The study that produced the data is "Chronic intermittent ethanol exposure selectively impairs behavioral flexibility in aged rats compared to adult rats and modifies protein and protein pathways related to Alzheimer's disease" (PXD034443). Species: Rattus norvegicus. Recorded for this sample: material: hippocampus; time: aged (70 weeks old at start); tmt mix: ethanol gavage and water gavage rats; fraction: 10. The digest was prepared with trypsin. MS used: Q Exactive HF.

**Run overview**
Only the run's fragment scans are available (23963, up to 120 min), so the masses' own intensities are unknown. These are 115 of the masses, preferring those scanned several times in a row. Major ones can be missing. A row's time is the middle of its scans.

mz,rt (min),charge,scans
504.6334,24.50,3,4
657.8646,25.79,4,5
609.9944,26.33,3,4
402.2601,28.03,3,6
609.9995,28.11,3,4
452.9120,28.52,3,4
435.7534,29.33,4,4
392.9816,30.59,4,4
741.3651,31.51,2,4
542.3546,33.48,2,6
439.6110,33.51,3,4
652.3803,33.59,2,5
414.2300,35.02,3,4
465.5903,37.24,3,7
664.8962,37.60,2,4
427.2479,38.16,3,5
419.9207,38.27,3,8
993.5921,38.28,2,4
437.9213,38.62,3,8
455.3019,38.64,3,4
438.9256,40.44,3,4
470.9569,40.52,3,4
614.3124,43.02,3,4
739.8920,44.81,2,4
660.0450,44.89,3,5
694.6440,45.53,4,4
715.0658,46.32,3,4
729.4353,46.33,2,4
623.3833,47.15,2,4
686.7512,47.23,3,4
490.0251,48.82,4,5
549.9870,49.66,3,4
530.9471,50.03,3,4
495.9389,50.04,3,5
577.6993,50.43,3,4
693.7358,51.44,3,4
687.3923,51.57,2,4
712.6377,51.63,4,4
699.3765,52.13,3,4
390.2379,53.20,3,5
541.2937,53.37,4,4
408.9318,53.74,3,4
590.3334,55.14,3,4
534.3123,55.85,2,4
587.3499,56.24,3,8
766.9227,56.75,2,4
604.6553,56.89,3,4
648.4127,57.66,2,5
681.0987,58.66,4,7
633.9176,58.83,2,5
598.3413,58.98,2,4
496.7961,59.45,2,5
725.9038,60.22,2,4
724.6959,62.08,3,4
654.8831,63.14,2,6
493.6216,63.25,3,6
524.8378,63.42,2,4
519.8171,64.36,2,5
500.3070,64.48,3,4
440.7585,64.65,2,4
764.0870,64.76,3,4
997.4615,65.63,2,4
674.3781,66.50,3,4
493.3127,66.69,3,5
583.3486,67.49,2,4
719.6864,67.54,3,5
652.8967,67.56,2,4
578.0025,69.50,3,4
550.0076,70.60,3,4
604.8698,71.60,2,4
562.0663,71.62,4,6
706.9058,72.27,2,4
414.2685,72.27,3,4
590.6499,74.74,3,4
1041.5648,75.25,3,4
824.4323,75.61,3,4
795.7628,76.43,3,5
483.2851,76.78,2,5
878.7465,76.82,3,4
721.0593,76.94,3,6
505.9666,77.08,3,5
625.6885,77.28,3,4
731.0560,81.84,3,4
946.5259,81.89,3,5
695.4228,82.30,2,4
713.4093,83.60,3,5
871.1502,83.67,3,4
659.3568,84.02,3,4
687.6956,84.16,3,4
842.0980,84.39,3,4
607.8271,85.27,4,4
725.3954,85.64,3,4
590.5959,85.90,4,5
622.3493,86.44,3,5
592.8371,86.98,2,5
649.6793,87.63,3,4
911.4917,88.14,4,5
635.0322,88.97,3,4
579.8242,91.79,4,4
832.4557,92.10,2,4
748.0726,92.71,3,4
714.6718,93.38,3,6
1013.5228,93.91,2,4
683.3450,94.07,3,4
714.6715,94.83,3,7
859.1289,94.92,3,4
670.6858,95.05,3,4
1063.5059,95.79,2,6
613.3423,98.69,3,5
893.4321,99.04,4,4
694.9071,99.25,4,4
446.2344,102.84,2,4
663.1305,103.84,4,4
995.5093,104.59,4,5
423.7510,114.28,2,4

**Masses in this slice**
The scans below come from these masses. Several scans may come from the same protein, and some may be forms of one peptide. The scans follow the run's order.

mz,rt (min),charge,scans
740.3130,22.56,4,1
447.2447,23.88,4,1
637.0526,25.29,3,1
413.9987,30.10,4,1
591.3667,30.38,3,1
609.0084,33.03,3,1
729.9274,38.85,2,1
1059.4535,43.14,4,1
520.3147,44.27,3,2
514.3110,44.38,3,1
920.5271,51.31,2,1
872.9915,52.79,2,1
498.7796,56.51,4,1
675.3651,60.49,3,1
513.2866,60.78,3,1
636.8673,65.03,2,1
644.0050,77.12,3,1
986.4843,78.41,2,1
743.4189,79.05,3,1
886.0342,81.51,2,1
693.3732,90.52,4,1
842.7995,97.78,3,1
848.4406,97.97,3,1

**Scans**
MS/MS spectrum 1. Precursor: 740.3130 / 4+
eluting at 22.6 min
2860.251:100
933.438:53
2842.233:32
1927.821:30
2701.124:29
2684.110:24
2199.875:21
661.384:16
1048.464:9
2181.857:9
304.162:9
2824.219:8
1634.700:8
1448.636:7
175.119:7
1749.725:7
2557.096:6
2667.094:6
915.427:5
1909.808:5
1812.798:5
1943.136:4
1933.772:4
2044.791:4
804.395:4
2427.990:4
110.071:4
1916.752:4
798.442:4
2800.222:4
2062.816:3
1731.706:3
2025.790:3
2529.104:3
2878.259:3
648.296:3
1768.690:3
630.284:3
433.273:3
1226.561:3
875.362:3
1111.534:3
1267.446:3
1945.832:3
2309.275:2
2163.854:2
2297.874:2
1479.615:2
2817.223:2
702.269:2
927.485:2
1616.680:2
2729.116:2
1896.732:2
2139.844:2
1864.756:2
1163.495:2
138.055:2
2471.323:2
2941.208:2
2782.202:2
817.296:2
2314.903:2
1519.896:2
Ion assignments:
ion	m/z
y1	175.119
y2	304.162
y5	648.296
y6	804.395
y7	933.438
y8	1048.464
y9	1163.495
y11	1448.636
y13	1634.700
y14	1749.725
y14²⁺	875.362
y15	1864.756
b1	433.273
b3	661.384
b4	798.442
b5	927.485
b14	2025.790
y5-H2O	630.284
y7-H2O	915.427
y13-H2O	1616.680
y14-H2O	1731.706
y16-H3PO4	1933.772
y17-H3PO4	2062.816
y18-H3PO4	2199.875
y19-H3PO4	2314.903
y20-H3PO4	2427.990
b7-H3PO4	1111.534
b8-H3PO4	1226.561
b13-H3PO4	1812.798
b14-H3PO4	1927.821
b19-H3PO4	2557.096
precursor²⁺	1479.615
imm. H	110.071
Plausible peptides:
1) [TMTpro]-QLDHES[Phospho]DDADREDDERSQEER	firm, 98%
Protein: Dmx-like 2 (Dmxl2, F1M3W5)

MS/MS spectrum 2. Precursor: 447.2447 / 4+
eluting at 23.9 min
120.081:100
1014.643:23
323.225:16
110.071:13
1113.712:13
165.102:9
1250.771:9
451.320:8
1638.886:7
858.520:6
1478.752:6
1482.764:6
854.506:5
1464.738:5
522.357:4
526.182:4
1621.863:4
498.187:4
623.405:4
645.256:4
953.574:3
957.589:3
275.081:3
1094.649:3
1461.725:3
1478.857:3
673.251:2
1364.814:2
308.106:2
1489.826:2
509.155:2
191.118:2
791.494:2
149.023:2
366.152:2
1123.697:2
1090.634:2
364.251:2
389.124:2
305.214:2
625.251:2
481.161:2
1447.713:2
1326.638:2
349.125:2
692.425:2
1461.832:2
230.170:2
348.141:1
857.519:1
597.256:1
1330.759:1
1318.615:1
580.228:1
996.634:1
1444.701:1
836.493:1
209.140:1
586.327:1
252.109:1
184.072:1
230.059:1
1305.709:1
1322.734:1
Ion assignments:
ion	m/z
y1	451.320
y2	522.357
y3	623.405
y4-H2O	692.425
y5-H2O	791.494
b9-NH3	1318.615
internal NH	252.109
internal C[Carbamidomethyl]N	275.081
internal NNH	366.152
internal C[Carbamidomethyl]NN	389.124
internal C[Carbamidomethyl]NNH	526.182
imm. H	110.071
imm. F	120.081
cleaved tag	305.214
Plausible peptides:
1) [TMTpro]-FC[Carbamidomethyl]NNHVSTAK[TMTpro]	good, 90%
Protein: Phospholipid-transporting ATPase (Atp8a1, A6JDA0)

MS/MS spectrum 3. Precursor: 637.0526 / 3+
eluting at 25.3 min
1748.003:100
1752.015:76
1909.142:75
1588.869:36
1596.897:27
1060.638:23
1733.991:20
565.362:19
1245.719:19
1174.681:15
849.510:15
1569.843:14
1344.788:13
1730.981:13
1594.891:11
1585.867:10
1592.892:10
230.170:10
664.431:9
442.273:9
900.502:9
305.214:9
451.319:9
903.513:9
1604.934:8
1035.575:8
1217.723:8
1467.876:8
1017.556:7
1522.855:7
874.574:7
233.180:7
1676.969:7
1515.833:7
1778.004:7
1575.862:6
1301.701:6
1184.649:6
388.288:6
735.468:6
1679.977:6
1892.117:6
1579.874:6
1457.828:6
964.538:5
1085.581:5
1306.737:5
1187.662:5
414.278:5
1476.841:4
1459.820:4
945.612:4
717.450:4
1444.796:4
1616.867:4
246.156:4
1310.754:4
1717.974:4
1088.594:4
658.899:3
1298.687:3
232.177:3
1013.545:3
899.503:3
Ion assignments:
ion	m/z
y1	451.319
y2	565.362
y3	664.431
y4	735.468
y5	849.510
y6	964.538
y7	1035.575
y8	1467.876
b1	442.273
b2	874.574
b3	945.612
b4	1060.638
b5	1174.681
b6	1245.719
b7	1344.788
y7-H2O	1017.556
a1	414.278
a6	1217.723
precursor	1909.142
cleaved tag	305.214
Plausible peptides:
1) [TMTpro]-HK[TMTpro]ADNAVNK[TMTpro]	firm, 99%
Protein: Phospholipid-transporting ATPase (Atp8a1, A6JDA0)

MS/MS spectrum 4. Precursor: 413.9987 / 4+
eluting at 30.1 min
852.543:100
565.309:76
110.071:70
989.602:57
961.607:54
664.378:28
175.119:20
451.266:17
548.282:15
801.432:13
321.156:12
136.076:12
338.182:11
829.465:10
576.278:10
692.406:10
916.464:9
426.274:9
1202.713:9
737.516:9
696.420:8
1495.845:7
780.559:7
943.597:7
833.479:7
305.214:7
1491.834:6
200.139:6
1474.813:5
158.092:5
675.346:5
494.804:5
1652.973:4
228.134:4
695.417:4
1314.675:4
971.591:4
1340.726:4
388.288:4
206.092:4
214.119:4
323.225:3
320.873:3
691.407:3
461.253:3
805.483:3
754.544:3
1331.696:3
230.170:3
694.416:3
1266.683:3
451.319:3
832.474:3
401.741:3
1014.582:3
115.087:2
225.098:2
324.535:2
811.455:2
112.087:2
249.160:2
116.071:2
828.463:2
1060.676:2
Ion assignments:
ion	m/z
y1	175.119
y2	338.182
y3	451.266
y4	565.309
y5	664.378
y6	801.432
y7	916.464
b1	737.516
b2	852.543
b3	989.602
b5	1202.713
y1-NH3	158.092
y2-NH3	321.156
y4-NH3	548.282
b3-H2O	971.591
a3	961.607
precursor	1652.973
internal NL-CO	200.139
internal VN	214.119
internal NL	228.134
imm. H	110.071
imm. R-NH3	112.087
imm. Y	136.076
cleaved tag	305.214
Plausible peptides:
1) [TMTpro]-K[TMTpro]N[Deamidated]HVNLYR	firm, 99%
Protein: Phospholipid-transporting ATPase (Atp8a1, A6JDA0)

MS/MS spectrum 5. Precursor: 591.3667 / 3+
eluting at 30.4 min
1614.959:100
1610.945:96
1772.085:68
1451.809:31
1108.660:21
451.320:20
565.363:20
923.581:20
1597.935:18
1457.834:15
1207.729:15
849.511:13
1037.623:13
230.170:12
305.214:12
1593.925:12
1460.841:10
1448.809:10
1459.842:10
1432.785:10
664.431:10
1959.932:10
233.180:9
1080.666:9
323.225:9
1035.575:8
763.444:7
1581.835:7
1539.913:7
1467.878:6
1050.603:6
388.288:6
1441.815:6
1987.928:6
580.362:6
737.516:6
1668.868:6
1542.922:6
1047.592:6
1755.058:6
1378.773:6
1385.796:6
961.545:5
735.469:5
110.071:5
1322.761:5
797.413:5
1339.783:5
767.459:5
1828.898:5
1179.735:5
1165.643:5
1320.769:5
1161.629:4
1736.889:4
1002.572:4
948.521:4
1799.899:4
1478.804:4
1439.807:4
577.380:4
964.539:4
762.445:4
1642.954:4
Relative to scan 3, the neutral mass is about 137.06 Da lighter. Recurring here: that scan's y1, y2, y3, y4, y5, y6 and y7. Moved by the same mass: scan 3's b2 to 737.516 (b1 here), b4 to 923.581 (b3 here), b5 to 1037.623 (b4 here), b6 to 1108.660 (b5 here), b7 to 1207.729 (b6 here).
Ion assignments:
ion	m/z
y1	451.320
y2	565.363
y3	664.431
y4	735.469
y5	849.511
y6	964.539
y7	1035.575
b1	737.516
b3	923.581
b4	1037.623
b5	1108.660
b6	1207.729
a5	1080.666
a6	1179.735
precursor	1772.085
cleaved tag	305.214
Plausible peptides:
1) [TMTpro]-K[TMTpro]ADNAVNK[TMTpro]	firm, 99%
Protein: Phospholipid-transporting ATPase (Atp8a1, A6JDA0)

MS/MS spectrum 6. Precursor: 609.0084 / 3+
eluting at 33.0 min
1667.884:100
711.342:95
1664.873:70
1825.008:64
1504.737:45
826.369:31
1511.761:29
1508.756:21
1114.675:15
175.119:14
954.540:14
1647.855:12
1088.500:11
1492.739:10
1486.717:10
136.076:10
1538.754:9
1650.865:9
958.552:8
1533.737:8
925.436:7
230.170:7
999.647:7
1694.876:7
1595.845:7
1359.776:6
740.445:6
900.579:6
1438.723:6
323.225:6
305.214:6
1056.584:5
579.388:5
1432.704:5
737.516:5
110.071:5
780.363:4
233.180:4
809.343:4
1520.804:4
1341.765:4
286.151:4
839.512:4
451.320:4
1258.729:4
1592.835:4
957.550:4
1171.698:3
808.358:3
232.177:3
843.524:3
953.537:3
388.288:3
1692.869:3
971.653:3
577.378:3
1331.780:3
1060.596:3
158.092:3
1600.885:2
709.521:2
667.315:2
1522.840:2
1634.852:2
Ion assignments: nothing assigned
Plausible peptides: not identified

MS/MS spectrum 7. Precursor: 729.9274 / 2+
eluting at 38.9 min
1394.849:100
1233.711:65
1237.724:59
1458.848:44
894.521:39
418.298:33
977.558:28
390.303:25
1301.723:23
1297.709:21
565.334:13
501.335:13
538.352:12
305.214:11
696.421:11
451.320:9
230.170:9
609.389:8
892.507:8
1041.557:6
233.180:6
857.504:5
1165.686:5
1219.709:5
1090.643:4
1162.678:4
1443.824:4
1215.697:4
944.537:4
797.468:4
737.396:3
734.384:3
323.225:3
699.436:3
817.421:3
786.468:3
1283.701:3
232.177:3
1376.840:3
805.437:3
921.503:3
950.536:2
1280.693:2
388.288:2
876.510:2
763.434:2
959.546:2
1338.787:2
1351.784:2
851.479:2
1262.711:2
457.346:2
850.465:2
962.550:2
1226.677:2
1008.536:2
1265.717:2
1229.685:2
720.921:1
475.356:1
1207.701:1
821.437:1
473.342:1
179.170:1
Ion assignments:
ion	m/z
y1	451.320
y2	538.352
y3	609.389
y4	696.421
y5	797.468
y6	894.521
y7	1041.557
b1	418.298
b2	565.334
b4	763.434
b5	850.465
b6	921.503
b7	1008.536
y6-H2O	876.510
y7-CH4SO	977.558
b2-CH4SO	501.335
b4-CH4SO	699.436
b5-CH4SO	786.468
b6-CH4SO	857.504
b7-CH4SO	944.537
a1	390.303
precursor-H2O²⁺	720.921
precursor	1458.848
cleaved tag	305.214
Plausible peptides:
1) [TMTpro]-IM[Oxidation]PTSASK[TMTpro]	firm, 99%
Protein: Vesicle-associated membrane protein-associated protein B (Vapb, Q9Z269)

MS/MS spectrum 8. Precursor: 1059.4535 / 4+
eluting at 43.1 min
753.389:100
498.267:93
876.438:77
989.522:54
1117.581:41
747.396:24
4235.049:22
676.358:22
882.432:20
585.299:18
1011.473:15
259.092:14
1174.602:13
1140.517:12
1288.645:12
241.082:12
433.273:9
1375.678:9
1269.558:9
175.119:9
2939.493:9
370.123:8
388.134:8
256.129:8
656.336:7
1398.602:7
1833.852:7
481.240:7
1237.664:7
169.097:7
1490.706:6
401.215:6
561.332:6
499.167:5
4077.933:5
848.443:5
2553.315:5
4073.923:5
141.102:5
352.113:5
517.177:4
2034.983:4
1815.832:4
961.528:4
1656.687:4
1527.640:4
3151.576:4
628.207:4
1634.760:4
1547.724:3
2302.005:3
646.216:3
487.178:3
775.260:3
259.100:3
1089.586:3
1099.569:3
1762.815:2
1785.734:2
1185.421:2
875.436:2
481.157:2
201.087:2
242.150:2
Ion assignments:
ion	m/z
y1	175.119
y3	401.215
y4	498.267
y5	585.299
y6	656.336
y7	753.389
y8	882.432
y9	1011.473
y10	1140.517
y11	1269.558
y12	1398.602
y13	1527.640
y14	1656.687
y15	1785.734
b1	433.273
b2	561.332
b3	676.358
b4	747.396
b5	876.438
b6	989.522
b7	1117.581
b8	1174.602
b9	1288.645
b10	1375.678
b11	1490.706
b12	1547.724
b13	1634.760
b14	1762.815
b15	1833.852
y4-NH3	481.240
b7-H2O	1099.569
b15-H2O	1815.832
b20-H2O	2302.005
a5	848.443
a6	961.528
a7	1089.586
internal PA-CO	141.102
internal PA	169.097
internal AE	201.087
internal EE-H2O	241.082
internal IQ	242.150
internal PAS	256.129
internal EE	259.092
internal EEE-H2O	370.123
internal EEE	388.134
internal EEEE	517.177
Plausible peptides:
1) [TMTpro]-QQDAEIQGNSDGSQAGEDNAEEEEEEEEEPASPPER as its M+1 isotope	firm, 98%
Protein: Ephexin-1 (Ngef, Q5BKC9)

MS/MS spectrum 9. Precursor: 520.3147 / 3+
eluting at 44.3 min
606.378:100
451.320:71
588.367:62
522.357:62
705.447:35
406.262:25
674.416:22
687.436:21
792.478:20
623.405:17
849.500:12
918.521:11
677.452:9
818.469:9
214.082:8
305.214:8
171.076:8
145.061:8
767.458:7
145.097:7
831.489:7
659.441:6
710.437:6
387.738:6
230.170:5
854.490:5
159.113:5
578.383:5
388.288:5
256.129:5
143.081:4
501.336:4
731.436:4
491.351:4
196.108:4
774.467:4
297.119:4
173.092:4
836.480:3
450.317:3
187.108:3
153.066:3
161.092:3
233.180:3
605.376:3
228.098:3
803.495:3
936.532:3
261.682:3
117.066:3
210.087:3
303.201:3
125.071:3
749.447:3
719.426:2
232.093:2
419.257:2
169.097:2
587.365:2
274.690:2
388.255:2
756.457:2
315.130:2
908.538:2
Ion assignments:
ion	m/z
y1	451.320
y2	522.357
y2²⁺	261.682
y3	623.405
y4	710.437
y5	767.458
y6	854.490
b1	406.262
b3	606.378
b4	705.447
b5	792.478
b6	849.500
b7	936.532
y3-H2O²⁺	303.201
y5-H2O	749.447
y6-H2O	836.480
b2-H2O	501.336
b3-H2O	588.367
b4-H2O	687.436
b5-H2O	774.467
b6-H2O	831.489
b7-H2O	918.521
a2	491.351
a3	578.383
a4	677.452
a7	908.538
internal SG-CO	117.066
internal SG	145.061
internal TA-CO	145.097
internal SV-CO	159.113
internal SV-H2O	169.097
internal TA	173.092
internal SV	187.108
internal SGS-H2O	214.082
internal SGS	232.093
cleaved tag	305.214
Plausible peptides:
1) [TMTpro]-TISVSGSTAK[TMTpro]	firm, 99%
Protein: Dmx-like 2 (Dmxl2, F1M3W5)

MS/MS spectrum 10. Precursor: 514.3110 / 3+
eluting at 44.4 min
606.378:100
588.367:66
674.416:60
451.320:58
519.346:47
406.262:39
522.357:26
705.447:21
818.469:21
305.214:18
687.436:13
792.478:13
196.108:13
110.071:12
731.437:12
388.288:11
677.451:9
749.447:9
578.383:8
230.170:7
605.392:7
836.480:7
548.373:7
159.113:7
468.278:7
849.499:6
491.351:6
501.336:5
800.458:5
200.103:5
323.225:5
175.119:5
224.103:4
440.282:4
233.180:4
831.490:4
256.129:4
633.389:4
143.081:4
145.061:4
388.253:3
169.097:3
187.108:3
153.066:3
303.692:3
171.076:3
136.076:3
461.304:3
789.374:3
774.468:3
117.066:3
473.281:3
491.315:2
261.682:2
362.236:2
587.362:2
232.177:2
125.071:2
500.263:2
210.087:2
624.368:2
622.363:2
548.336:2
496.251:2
Against scan 9, the neutral mass is about 18.01 Da lighter. The peaks in common include that scan's b1, b3, b4, b5, b6, y1, y2 and y2²⁺. Moved by the same mass: scan 9's y3 to 605.392, y5 to 749.447, y6 to 836.480.
Ion assignments:
ion	m/z
y1	451.320
y2	522.357
y2²⁺	261.682
y3	605.392
y5	749.447
y6	836.480
y7²⁺	468.278
b1	406.262
b2	519.346
b3	606.378
b4	705.447
b5	792.478
b6	849.499
y4-H2O	674.416
y5-H2O	731.437
y6-H2O	818.469
b2-H2O	501.336
b3-H2O	588.367
b4-H2O	687.436
b5-H2O	774.468
b6-H2O	831.490
a2	491.351
a3	578.383
a4	677.451
internal SG-CO	117.066
internal ST[Dehydrated]-CO	143.081
internal SG	145.061
internal ST[Dehydrated]-H2O	153.066
internal SV-CO	159.113
internal SV-H2O	169.097
internal ST[Dehydrated]	171.076
internal SV	187.108
cleaved tag	305.214
Plausible peptides:
1) [TMTpro]-TISVSGST[Dehydrated]AK[TMTpro]	fair, 80%
2) [TMTpro]-TISVSGS[Dehydrated]TAK[TMTpro]	speculative, 10%
Protein: Dmx-like 2 (Dmxl2, F1M3W5)

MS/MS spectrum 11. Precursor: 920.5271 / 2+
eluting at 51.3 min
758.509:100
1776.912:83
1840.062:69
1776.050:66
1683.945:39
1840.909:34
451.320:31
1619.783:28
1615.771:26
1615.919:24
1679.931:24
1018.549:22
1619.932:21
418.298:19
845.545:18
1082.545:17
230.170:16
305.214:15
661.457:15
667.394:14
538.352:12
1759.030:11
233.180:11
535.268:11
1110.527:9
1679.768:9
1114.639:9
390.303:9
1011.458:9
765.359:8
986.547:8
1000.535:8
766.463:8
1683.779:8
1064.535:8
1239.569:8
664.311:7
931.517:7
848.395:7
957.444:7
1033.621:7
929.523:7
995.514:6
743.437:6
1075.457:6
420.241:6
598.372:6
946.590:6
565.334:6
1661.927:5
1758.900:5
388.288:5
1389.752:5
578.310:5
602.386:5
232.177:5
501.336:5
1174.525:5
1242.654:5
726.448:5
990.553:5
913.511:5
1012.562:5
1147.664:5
Ion assignments:
ion	m/z
y1	451.320
y3	661.457
y4	758.509
y5	845.545
y6	946.590
y7	1033.621
y8	1147.664
b1	418.298
b2	565.334
b6	995.514
b7	1082.545
b2-CH4SO	501.336
b4-CH4SO	743.437
b6-CH4SO	931.517
b7-CH4SO	1018.549
b7-H2O	1064.535
a1	390.303
cleaved tag	305.214
Plausible peptides:
1) [TMTpro]-LM[Oxidation]QNSTSPPLK[TMTpro]	firm, 99%
Protein: Phospholipid-transporting ATPase (Atp8a1, A6JDA0)

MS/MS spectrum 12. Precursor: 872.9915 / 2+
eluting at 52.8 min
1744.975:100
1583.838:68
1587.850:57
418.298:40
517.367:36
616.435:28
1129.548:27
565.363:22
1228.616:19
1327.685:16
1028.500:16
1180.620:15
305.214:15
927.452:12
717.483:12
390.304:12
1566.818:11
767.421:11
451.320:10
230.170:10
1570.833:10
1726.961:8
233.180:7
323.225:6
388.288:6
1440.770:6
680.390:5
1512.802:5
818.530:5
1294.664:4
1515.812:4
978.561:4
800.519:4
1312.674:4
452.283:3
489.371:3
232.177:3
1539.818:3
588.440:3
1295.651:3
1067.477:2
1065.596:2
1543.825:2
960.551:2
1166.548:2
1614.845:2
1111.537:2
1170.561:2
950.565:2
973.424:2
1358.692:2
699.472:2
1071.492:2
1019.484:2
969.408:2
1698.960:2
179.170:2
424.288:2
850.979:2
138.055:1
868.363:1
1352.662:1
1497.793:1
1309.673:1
Ion assignments:
ion	m/z
y1	451.320
y2	565.363
y3	680.390
y4	767.421
y5	927.452
y6	1028.500
y7	1129.548
y8	1228.616
y9	1327.685
b1	418.298
b2	517.367
b3	616.435
b4	717.483
b5	818.530
b6	978.561
b7	1065.596
b8	1180.620
b9	1294.664
y7-H2O	1111.537
y9-H2O	1309.673
b4-H2O	699.472
b5-H2O	800.519
b6-H2O	960.551
a1	390.304
a2	489.371
a3	588.440
a6	950.565
precursor	1744.975
cleaved tag	305.214
Plausible peptides:
1) [TMTpro]-LVVTTC[Carbamidomethyl]SDNK[TMTpro]	firm, 99%
Protein: Dmx-like 2 (Dmxl2, F1M3W5)

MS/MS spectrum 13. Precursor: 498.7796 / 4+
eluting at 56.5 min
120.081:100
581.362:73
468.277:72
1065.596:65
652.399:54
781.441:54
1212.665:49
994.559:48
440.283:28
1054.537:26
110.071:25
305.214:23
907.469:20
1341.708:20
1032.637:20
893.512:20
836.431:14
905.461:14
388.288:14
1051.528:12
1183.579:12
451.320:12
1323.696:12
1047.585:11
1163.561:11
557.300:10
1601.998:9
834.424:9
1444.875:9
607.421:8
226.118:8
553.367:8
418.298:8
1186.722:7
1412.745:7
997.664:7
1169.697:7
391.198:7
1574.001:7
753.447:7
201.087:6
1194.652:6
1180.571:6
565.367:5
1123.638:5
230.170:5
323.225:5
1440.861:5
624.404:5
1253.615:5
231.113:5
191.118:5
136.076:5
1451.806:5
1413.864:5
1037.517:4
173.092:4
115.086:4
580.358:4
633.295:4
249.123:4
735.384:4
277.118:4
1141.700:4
Ion assignments:
ion	m/z
y1	451.320
y2	580.358
y7	1065.596
y8	1212.665
b9	1341.708
b10	1412.745
y7-H2O	1047.585
y8-H2O	1194.652
b9-H2O	1323.696
imm. F	120.081
cleaved tag	305.214
Plausible peptides:
1) [TMTpro]-NM[Oxidation]TLFSDLVAEK[TMTpro]	good, 90%
Protein: Collagen alpha-2(VI) chain (Col6a2, A6JKC0)

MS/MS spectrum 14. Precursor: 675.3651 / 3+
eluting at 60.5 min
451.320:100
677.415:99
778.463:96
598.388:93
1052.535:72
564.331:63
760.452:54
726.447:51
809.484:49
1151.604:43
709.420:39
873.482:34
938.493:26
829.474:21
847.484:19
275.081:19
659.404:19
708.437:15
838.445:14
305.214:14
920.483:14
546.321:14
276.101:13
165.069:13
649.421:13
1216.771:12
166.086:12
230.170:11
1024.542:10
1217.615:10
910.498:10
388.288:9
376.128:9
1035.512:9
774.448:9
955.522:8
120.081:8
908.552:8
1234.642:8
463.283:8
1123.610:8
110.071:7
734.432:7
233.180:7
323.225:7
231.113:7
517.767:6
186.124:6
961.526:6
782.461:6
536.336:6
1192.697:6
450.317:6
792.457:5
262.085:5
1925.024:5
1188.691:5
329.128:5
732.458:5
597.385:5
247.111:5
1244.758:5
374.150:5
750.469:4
Ion assignments:
ion	m/z
y1	451.320
y2	598.388
y3	726.447
y4	873.482
b2	463.283
b3	564.331
b4	677.415
b5	778.463
b6	938.493
b7	1052.535
b8	1151.604
y3-H2O	708.437
y3-NH3	709.420
y4-CH4SO	809.484
y5-CH4SO	908.552
y5-NH3	955.522
b3-H2O	546.321
b4-H2O	659.404
b5-H2O	760.452
b6-H2O	920.483
b7-NH3	1035.512
b9-CH4SO	1234.642
a3	536.336
a4	649.421
a5	750.469
a6	910.498
a7	1024.542
a8	1123.610
internal VM[Oxidation]	247.111
internal TC[Carbamidomethyl]	262.085
internal C[Carbamidomethyl]N	275.081
internal M[Oxidation]Q	276.101
internal C[Carbamidomethyl]NV	374.150
internal TC[Carbamidomethyl]N	376.128
imm. F	120.081
cleaved tag	305.214
Plausible peptides:
1) [TMTpro]-TGTLTC[Carbamidomethyl]NVM[Oxidation]QFK[TMTpro]	firm, 99%
Protein: Phospholipid-transporting ATPase (Atp8a1, A6JDA0)

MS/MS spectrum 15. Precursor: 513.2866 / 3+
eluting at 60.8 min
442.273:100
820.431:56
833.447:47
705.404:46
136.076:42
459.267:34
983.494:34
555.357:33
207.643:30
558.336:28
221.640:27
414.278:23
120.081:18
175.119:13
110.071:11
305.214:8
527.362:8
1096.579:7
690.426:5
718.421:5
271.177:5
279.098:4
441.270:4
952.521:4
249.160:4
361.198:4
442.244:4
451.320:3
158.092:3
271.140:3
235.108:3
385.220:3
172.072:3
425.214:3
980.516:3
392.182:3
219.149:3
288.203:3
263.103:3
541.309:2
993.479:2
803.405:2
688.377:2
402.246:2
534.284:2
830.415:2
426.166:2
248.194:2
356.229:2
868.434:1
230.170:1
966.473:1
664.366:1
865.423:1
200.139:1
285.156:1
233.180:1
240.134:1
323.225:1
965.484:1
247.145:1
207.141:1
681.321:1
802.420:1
Ion assignments:
ion	m/z
y1	175.119
y2	288.203
y3	402.246
y4	459.267
y5	558.336
y6	705.404
y7	820.431
y8	983.494
y9	1096.579
b1	442.273
b1²⁺	221.640
b2	555.357
b3	718.421
b4	833.447
b5	980.516
y1-NH3	158.092
y2-NH3	271.177
y3-NH3	385.220
y4-NH3	442.244
y5-NH3	541.309
y6-NH3	688.377
y7-H2O	802.420
y7-NH3	803.405
y8-H2O	965.484
y8-NH3	966.473
a1	414.278
a2	527.362
a3	690.426
a5	952.521
internal GN	172.072
internal FV-CO	219.149
internal DF-CO	235.108
internal FV	247.145
internal DF	263.103
internal VGN	271.140
internal YD	279.098
internal GNI	285.156
internal LYD	392.182
internal YDF	426.166
imm. H	110.071
imm. F	120.081
imm. Y	136.076
cleaved tag	305.214
Plausible peptides:
1) [TMTpro]-HLYDFVGNIR	firm, 99%
Protein: Phospholipid-transporting ATPase (Atp8a1, A6JDA0)

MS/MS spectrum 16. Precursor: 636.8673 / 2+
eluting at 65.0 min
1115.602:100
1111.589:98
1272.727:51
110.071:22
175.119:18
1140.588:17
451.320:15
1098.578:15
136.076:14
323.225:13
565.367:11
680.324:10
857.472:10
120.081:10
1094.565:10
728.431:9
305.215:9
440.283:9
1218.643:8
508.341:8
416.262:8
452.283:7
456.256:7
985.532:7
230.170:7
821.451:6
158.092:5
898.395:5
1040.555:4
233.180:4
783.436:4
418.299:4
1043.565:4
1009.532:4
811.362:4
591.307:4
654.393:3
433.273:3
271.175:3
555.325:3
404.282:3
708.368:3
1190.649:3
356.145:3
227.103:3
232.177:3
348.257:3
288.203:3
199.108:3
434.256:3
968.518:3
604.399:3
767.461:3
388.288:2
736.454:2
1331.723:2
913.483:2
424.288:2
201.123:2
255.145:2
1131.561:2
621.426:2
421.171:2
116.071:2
Ion assignments:
ion	m/z
y1	175.119
y2	288.203
y3	416.262
y5	708.368
y6	821.451
b1	452.283
b2	565.367
b3	728.431
b4	857.472
b5	985.532
y1-NH3	158.092
y2-NH3	271.175
a1	424.288
precursor	1272.727
imm. F	120.081
imm. Y	136.076
cleaved tag	305.215
Plausible peptides:
1) [TMTpro]-FLYEQIR	firm, 99%
Protein: a variant or close relative of Phospholipid-transporting ATPase (Atp8a1, A6JDA0)
Looks chimeric with: [TMTpro]-EMDMSPEEVVPSPR/3 at m/z 636.31, with y4 456.256, y5 555.325, y6 654.393, b3 680.324, y7 783.436, b4 811.362, b5 898.395, y9 1009.532

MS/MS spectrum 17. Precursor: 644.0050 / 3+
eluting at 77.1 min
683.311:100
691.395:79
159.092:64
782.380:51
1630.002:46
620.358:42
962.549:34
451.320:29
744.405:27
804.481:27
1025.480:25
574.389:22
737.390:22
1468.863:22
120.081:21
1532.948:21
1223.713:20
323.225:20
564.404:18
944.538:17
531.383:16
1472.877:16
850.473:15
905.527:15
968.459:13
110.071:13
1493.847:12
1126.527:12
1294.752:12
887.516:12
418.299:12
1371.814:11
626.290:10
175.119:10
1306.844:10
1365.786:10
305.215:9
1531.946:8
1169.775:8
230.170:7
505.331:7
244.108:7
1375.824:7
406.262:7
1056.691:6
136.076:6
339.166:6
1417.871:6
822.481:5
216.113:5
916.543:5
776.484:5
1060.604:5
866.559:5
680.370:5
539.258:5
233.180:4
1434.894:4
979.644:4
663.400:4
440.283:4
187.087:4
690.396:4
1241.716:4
Ion assignments:
ion	m/z
y1	175.119
y4	539.258
y5	626.290
y6	683.311
y7	782.380
y8	968.459
y9	1025.480
y10	1126.527
b1	406.262
b2	505.331
b3	620.358
b4	691.395
b5	804.481
b6	905.527
b7	962.549
b6-H2O	887.516
b7-H2O	944.538
a4	663.400
a5	776.484
internal GW-CO	216.113
internal GW	244.108
imm. Y	136.076
imm. W	159.092
cleaved tag	305.215
Plausible peptides:
1) [TMTpro]-TVDALTGWVGSSNYR	firm, 99%
Protein: Cytoplasmic linker associated protein 2 (Clasp2, A0A8I5ZKF9)

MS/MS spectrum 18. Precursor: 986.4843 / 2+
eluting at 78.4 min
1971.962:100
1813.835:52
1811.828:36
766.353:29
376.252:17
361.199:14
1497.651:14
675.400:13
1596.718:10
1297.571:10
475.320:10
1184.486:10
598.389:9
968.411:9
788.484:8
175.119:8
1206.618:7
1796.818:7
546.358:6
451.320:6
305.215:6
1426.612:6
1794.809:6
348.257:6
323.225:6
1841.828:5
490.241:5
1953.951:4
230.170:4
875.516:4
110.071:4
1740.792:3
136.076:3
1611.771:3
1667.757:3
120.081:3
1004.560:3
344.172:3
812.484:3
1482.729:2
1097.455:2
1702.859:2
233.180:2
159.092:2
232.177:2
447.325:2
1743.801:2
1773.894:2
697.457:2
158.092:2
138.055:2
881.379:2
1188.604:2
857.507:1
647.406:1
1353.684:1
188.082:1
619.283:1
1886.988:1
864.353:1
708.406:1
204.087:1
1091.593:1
Ion assignments:
ion	m/z
y1	175.119
y2	361.199
y3	490.241
y4	619.283
y5	766.353
y6	881.379
y7	968.411
y8	1097.455
y9	1184.486
y10	1297.571
y11	1426.612
y12	1497.651
y13	1596.718
b1	376.252
b2	475.320
b3	546.358
b4	675.400
b5	788.484
b6	875.516
b7	1004.560
b8	1091.593
b9	1206.618
b10	1353.684
b11	1482.729
b12	1611.771
y1-NH3	158.092
y2-NH3	344.172
y6-NH3	864.353
b6-H2O	857.507
b9-H2O	1188.604
a1	348.257
a2	447.325
a4	647.406
precursor	1971.962
imm. F	120.081
imm. W	159.092
cleaved tag	305.215
Plausible peptides:
1) [TMTpro]-AVAEISESDFEEWR	firm, 99%
Protein: Phospholipid-transporting ATPase (Atp8a1, A6JDA0)

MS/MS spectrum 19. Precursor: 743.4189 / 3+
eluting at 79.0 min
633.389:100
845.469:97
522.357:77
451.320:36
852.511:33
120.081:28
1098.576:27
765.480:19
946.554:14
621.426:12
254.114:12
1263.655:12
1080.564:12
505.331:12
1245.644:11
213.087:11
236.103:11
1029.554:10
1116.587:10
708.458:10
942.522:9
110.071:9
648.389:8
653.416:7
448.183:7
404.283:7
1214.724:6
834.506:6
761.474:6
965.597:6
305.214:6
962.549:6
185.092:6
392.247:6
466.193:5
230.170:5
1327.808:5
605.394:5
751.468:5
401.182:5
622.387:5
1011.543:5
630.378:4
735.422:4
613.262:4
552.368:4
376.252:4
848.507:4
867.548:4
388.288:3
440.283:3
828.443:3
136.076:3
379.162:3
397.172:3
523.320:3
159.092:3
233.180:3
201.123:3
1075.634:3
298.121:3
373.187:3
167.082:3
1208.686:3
Ion assignments:
ion	m/z
y1	451.320
y2	522.357
y3	621.426
y4	708.458
y5	765.480
y6	852.511
y7	965.597
b1	392.247
b2	505.331
b3	633.389
b5	845.469
b6	942.522
b7	1029.554
b8	1116.587
b9	1263.655
y6-H2O	834.506
b5-NH3	828.443
b7-H2O	1011.543
b8-H2O	1098.576
b9-H2O	1245.644
a3	605.394
internal PS-H2O	167.082
internal PS	185.092
internal IS	201.123
internal PD	213.087
internal PDPS	397.172
imm. F	120.081
cleaved tag	305.214
Plausible peptides:
1) [TMTpro]-SLQPDPSSFISGSVAK[TMTpro]	firm, 99%
Protein: Similar to RalBP1 associated Eps domain containing protein 2 (RalBP1-interacting protein 2) (Predicted) (Reps2, A6K2P2)

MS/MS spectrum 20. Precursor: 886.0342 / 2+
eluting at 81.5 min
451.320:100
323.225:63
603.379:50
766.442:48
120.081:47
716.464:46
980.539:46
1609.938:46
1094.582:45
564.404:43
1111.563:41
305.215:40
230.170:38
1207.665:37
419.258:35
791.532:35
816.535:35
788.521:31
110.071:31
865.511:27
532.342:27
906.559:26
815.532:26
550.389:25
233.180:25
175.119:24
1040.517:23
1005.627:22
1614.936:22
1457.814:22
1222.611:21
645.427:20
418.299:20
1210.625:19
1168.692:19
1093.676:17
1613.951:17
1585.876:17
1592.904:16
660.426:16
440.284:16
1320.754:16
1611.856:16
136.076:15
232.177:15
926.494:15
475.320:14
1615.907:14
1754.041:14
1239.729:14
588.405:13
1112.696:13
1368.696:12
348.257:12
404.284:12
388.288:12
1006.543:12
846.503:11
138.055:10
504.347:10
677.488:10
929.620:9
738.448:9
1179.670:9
Ion assignments:
ion	m/z
y1	451.320
y2	564.404
y3	677.488
y4	791.532
y5	906.559
y6	1005.627
y7	1168.692
y8	1239.729
b1	419.258
b2	532.342
b3	603.379
b4	766.442
b5	865.511
b6	980.539
b7	1094.582
b8	1207.665
b9	1320.754
a2	504.347
a4	738.448
a8	1179.670
imm. Y	136.076
cleaved tag	305.215
Plausible peptides:
1) [TMTpro]-NLAYVDNILK[TMTpro]	firm, 99%
Protein: Serine/threonine-protein kinase N2 (Pkn2, O08874)

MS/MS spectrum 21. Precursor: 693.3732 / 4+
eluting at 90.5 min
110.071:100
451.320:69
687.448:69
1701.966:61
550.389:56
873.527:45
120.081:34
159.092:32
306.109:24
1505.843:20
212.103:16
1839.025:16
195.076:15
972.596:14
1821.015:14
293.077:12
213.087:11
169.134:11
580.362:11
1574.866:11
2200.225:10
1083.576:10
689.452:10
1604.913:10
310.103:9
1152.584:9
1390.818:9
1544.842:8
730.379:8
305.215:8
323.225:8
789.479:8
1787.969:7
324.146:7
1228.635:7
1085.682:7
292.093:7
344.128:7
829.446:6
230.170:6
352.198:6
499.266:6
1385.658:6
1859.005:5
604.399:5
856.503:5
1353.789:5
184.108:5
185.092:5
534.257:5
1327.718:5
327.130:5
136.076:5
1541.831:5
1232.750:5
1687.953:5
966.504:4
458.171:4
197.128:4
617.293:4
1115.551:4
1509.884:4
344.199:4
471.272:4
Ion assignments:
ion	m/z
y1	451.320
y2	550.389
y3	687.448
y4	873.527
y5	972.596
y6	1085.682
y7	1232.750
y9	1390.818
y10	1505.843
y11	1604.913
y12	1701.966
y13	1839.025
y16	2200.225
b2	212.103
b3	327.130
b4	458.171
y4-NH3	856.503
y13-H2O	1821.015
b2-NH3	195.076
b3-NH3	310.103
a2	184.108
internal PV-CO	169.134
internal PD-CO	185.092
internal PV	197.128
internal PD	213.087
internal WH	324.146
internal PDM	344.128
internal TIH	352.198
internal FTIH	499.266
internal PVDGTF	617.293
imm. H	110.071
imm. F	120.081
imm. W	159.092
cleaved tag	305.215
Plausible peptides:
1) NPDMLFTIHPVDGTFLVWHVK[TMTpro]	firm, 99%
Protein: Dmx-like 2 (Dmxl2, F1M3W5)

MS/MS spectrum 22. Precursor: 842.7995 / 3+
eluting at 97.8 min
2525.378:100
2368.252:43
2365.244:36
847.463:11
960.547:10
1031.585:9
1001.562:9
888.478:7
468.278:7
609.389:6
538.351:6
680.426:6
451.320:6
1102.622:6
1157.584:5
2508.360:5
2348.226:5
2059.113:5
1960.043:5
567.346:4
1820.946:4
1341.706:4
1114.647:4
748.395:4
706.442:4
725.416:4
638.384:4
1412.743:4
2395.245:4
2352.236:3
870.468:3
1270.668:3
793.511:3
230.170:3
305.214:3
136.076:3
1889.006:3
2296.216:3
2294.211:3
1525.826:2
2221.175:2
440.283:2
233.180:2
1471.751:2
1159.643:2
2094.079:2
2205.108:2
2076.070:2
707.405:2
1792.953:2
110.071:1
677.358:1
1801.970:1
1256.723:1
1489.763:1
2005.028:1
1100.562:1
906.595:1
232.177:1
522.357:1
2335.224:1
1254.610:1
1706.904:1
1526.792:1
Ion assignments:
ion	m/z
y1	451.320
y2	538.351
y3	609.389
y4	680.426
y5	793.511
y6	906.595
b3	677.358
b4	748.395
b5	847.463
b6	960.547
b7	1031.585
b8	1102.622
b9	1159.643
b13	1489.763
b19	2076.070
b13-H2O	1471.751
cleaved tag	305.214
Plausible peptides:
1) [TMTpro]-WADAVIAAGGDGTMLLAASK[TMTpro]	firm, 99%
Protein: NAD kinase 2, mitochondrial (Nadk2, Q1HCL7)

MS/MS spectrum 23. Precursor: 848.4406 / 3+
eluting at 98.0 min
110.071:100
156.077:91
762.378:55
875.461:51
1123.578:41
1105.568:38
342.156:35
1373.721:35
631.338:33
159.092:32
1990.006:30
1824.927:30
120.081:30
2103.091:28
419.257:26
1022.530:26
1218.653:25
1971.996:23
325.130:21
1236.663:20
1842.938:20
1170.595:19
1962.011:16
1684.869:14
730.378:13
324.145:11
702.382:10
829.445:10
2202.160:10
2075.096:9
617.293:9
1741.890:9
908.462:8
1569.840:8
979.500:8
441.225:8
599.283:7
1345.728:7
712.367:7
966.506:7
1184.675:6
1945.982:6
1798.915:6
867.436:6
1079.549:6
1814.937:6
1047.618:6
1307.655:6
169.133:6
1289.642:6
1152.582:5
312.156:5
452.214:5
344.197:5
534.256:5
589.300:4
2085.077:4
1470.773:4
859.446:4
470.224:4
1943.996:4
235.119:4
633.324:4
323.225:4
Ion assignments:
ion	m/z
y1	156.077
y2	342.156
y3	441.225
y7	859.446
y10	1170.595
y11	1307.655
b1	419.257
b3	631.338
b4	762.378
b5	875.461
b6	1022.530
b7	1123.578
b8	1236.663
b9	1373.721
b10	1470.773
b11	1569.840
b12	1684.869
b13	1741.890
b14	1842.938
b15	1990.006
b16	2103.091
b17	2202.160
y2-H2O	324.145
y10-H2O	1152.582
y11-H2O	1289.642
b7-H2O	1105.568
b8-H2O	1218.653
b14-H2O	1824.927
b15-H2O	1971.996
b16-H2O	2085.077
a9	1345.728
a14	1814.937
a15	1962.011
a16	2075.096
internal HP	235.119
internal PVD	312.156
internal PVDGT	470.224
internal PVDGTF	617.293
imm. H	110.071
imm. F	120.081
imm. W	159.092
Plausible peptides:
1) [TMTpro]-NPDMLFTIHPVDGTFLVWH	firm, 99%
Protein: Dmx-like 2 (Dmxl2, F1M3W5)

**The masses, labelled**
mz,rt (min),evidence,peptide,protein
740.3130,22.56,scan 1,[TMTpro]-QLDHES[Phospho]DDADREDDERSQEER,Dmxl2
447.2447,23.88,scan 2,[TMTpro]-FC[Carbamidomethyl]NNHVSTAK[TMTpro],Atp8a1
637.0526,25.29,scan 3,[TMTpro]-HK[TMTpro]ADNAVNK[TMTpro],Atp8a1
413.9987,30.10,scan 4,[TMTpro]-K[TMTpro]N[Deamidated]HVNLYR,Atp8a1
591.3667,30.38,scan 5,[TMTpro]-K[TMTpro]ADNAVNK[TMTpro],Atp8a1
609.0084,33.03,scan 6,unknown,-
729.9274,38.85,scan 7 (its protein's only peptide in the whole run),[TMTpro]-IM[Oxidation]PTSASK[TMTpro],Vapb (rests on one peptide)
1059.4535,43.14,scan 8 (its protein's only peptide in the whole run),[TMTpro]-QQDAEIQGNSDGSQAGEDNAEEEEEEEEEPASPPER as its M+1 isotope,Ngef (rests on one peptide)
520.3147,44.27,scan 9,[TMTpro]-TISVSGSTAK[TMTpro],Dmxl2
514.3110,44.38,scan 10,[TMTpro]-TISVSGST[Dehydrated]AK[TMTpro] (site uncertain),Dmxl2
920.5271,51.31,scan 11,[TMTpro]-LM[Oxidation]QNSTSPPLK[TMTpro],Atp8a1
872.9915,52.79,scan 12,[TMTpro]-LVVTTC[Carbamidomethyl]SDNK[TMTpro],Dmxl2
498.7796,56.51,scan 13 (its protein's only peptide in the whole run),[TMTpro]-NM[Oxidation]TLFSDLVAEK[TMTpro],Col6a2 (rests on one peptide)
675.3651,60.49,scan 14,[TMTpro]-TGTLTC[Carbamidomethyl]NVM[Oxidation]QFK[TMTpro],Atp8a1
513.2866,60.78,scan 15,[TMTpro]-HLYDFVGNIR,Atp8a1
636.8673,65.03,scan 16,[TMTpro]-FLYEQIR,a variant or close relative of Atp8a1
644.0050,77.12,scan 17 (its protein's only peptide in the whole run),[TMTpro]-TVDALTGWVGSSNYR,Clasp2 (rests on one peptide)
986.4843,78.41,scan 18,[TMTpro]-AVAEISESDFEEWR,Atp8a1
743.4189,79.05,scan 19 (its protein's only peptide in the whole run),[TMTpro]-SLQPDPSSFISGSVAK[TMTpro],Reps2 (rests on one peptide)
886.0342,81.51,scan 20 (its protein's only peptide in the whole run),[TMTpro]-NLAYVDNILK[TMTpro],Pkn2 (rests on one peptide)
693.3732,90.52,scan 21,NPDMLFTIHPVDGTFLVWHVK[TMTpro],Dmxl2
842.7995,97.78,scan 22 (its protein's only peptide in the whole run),[TMTpro]-WADAVIAAGGDGTMLLAASK[TMTpro],Nadk2 (rests on one peptide)
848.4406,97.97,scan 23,[TMTpro]-NPDMLFTIHPVDGTFLVWH,Dmxl2

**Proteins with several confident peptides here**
- Scans 1, 9, 10, 12, 21 and 23: 5 peptides of Dmx-like 2 (Dmxl2, F1M3W5). These scans cover residues 418-438, 505-525, 1016-1025 and 1399-1408 of its 3056 residues.
- Scans 2, 3, 4, 5, 11, 14, 15, 16 and 18: 9 peptides of Phospholipid-transporting ATPase (Atp8a1, A6JDA0) or of its close relatives.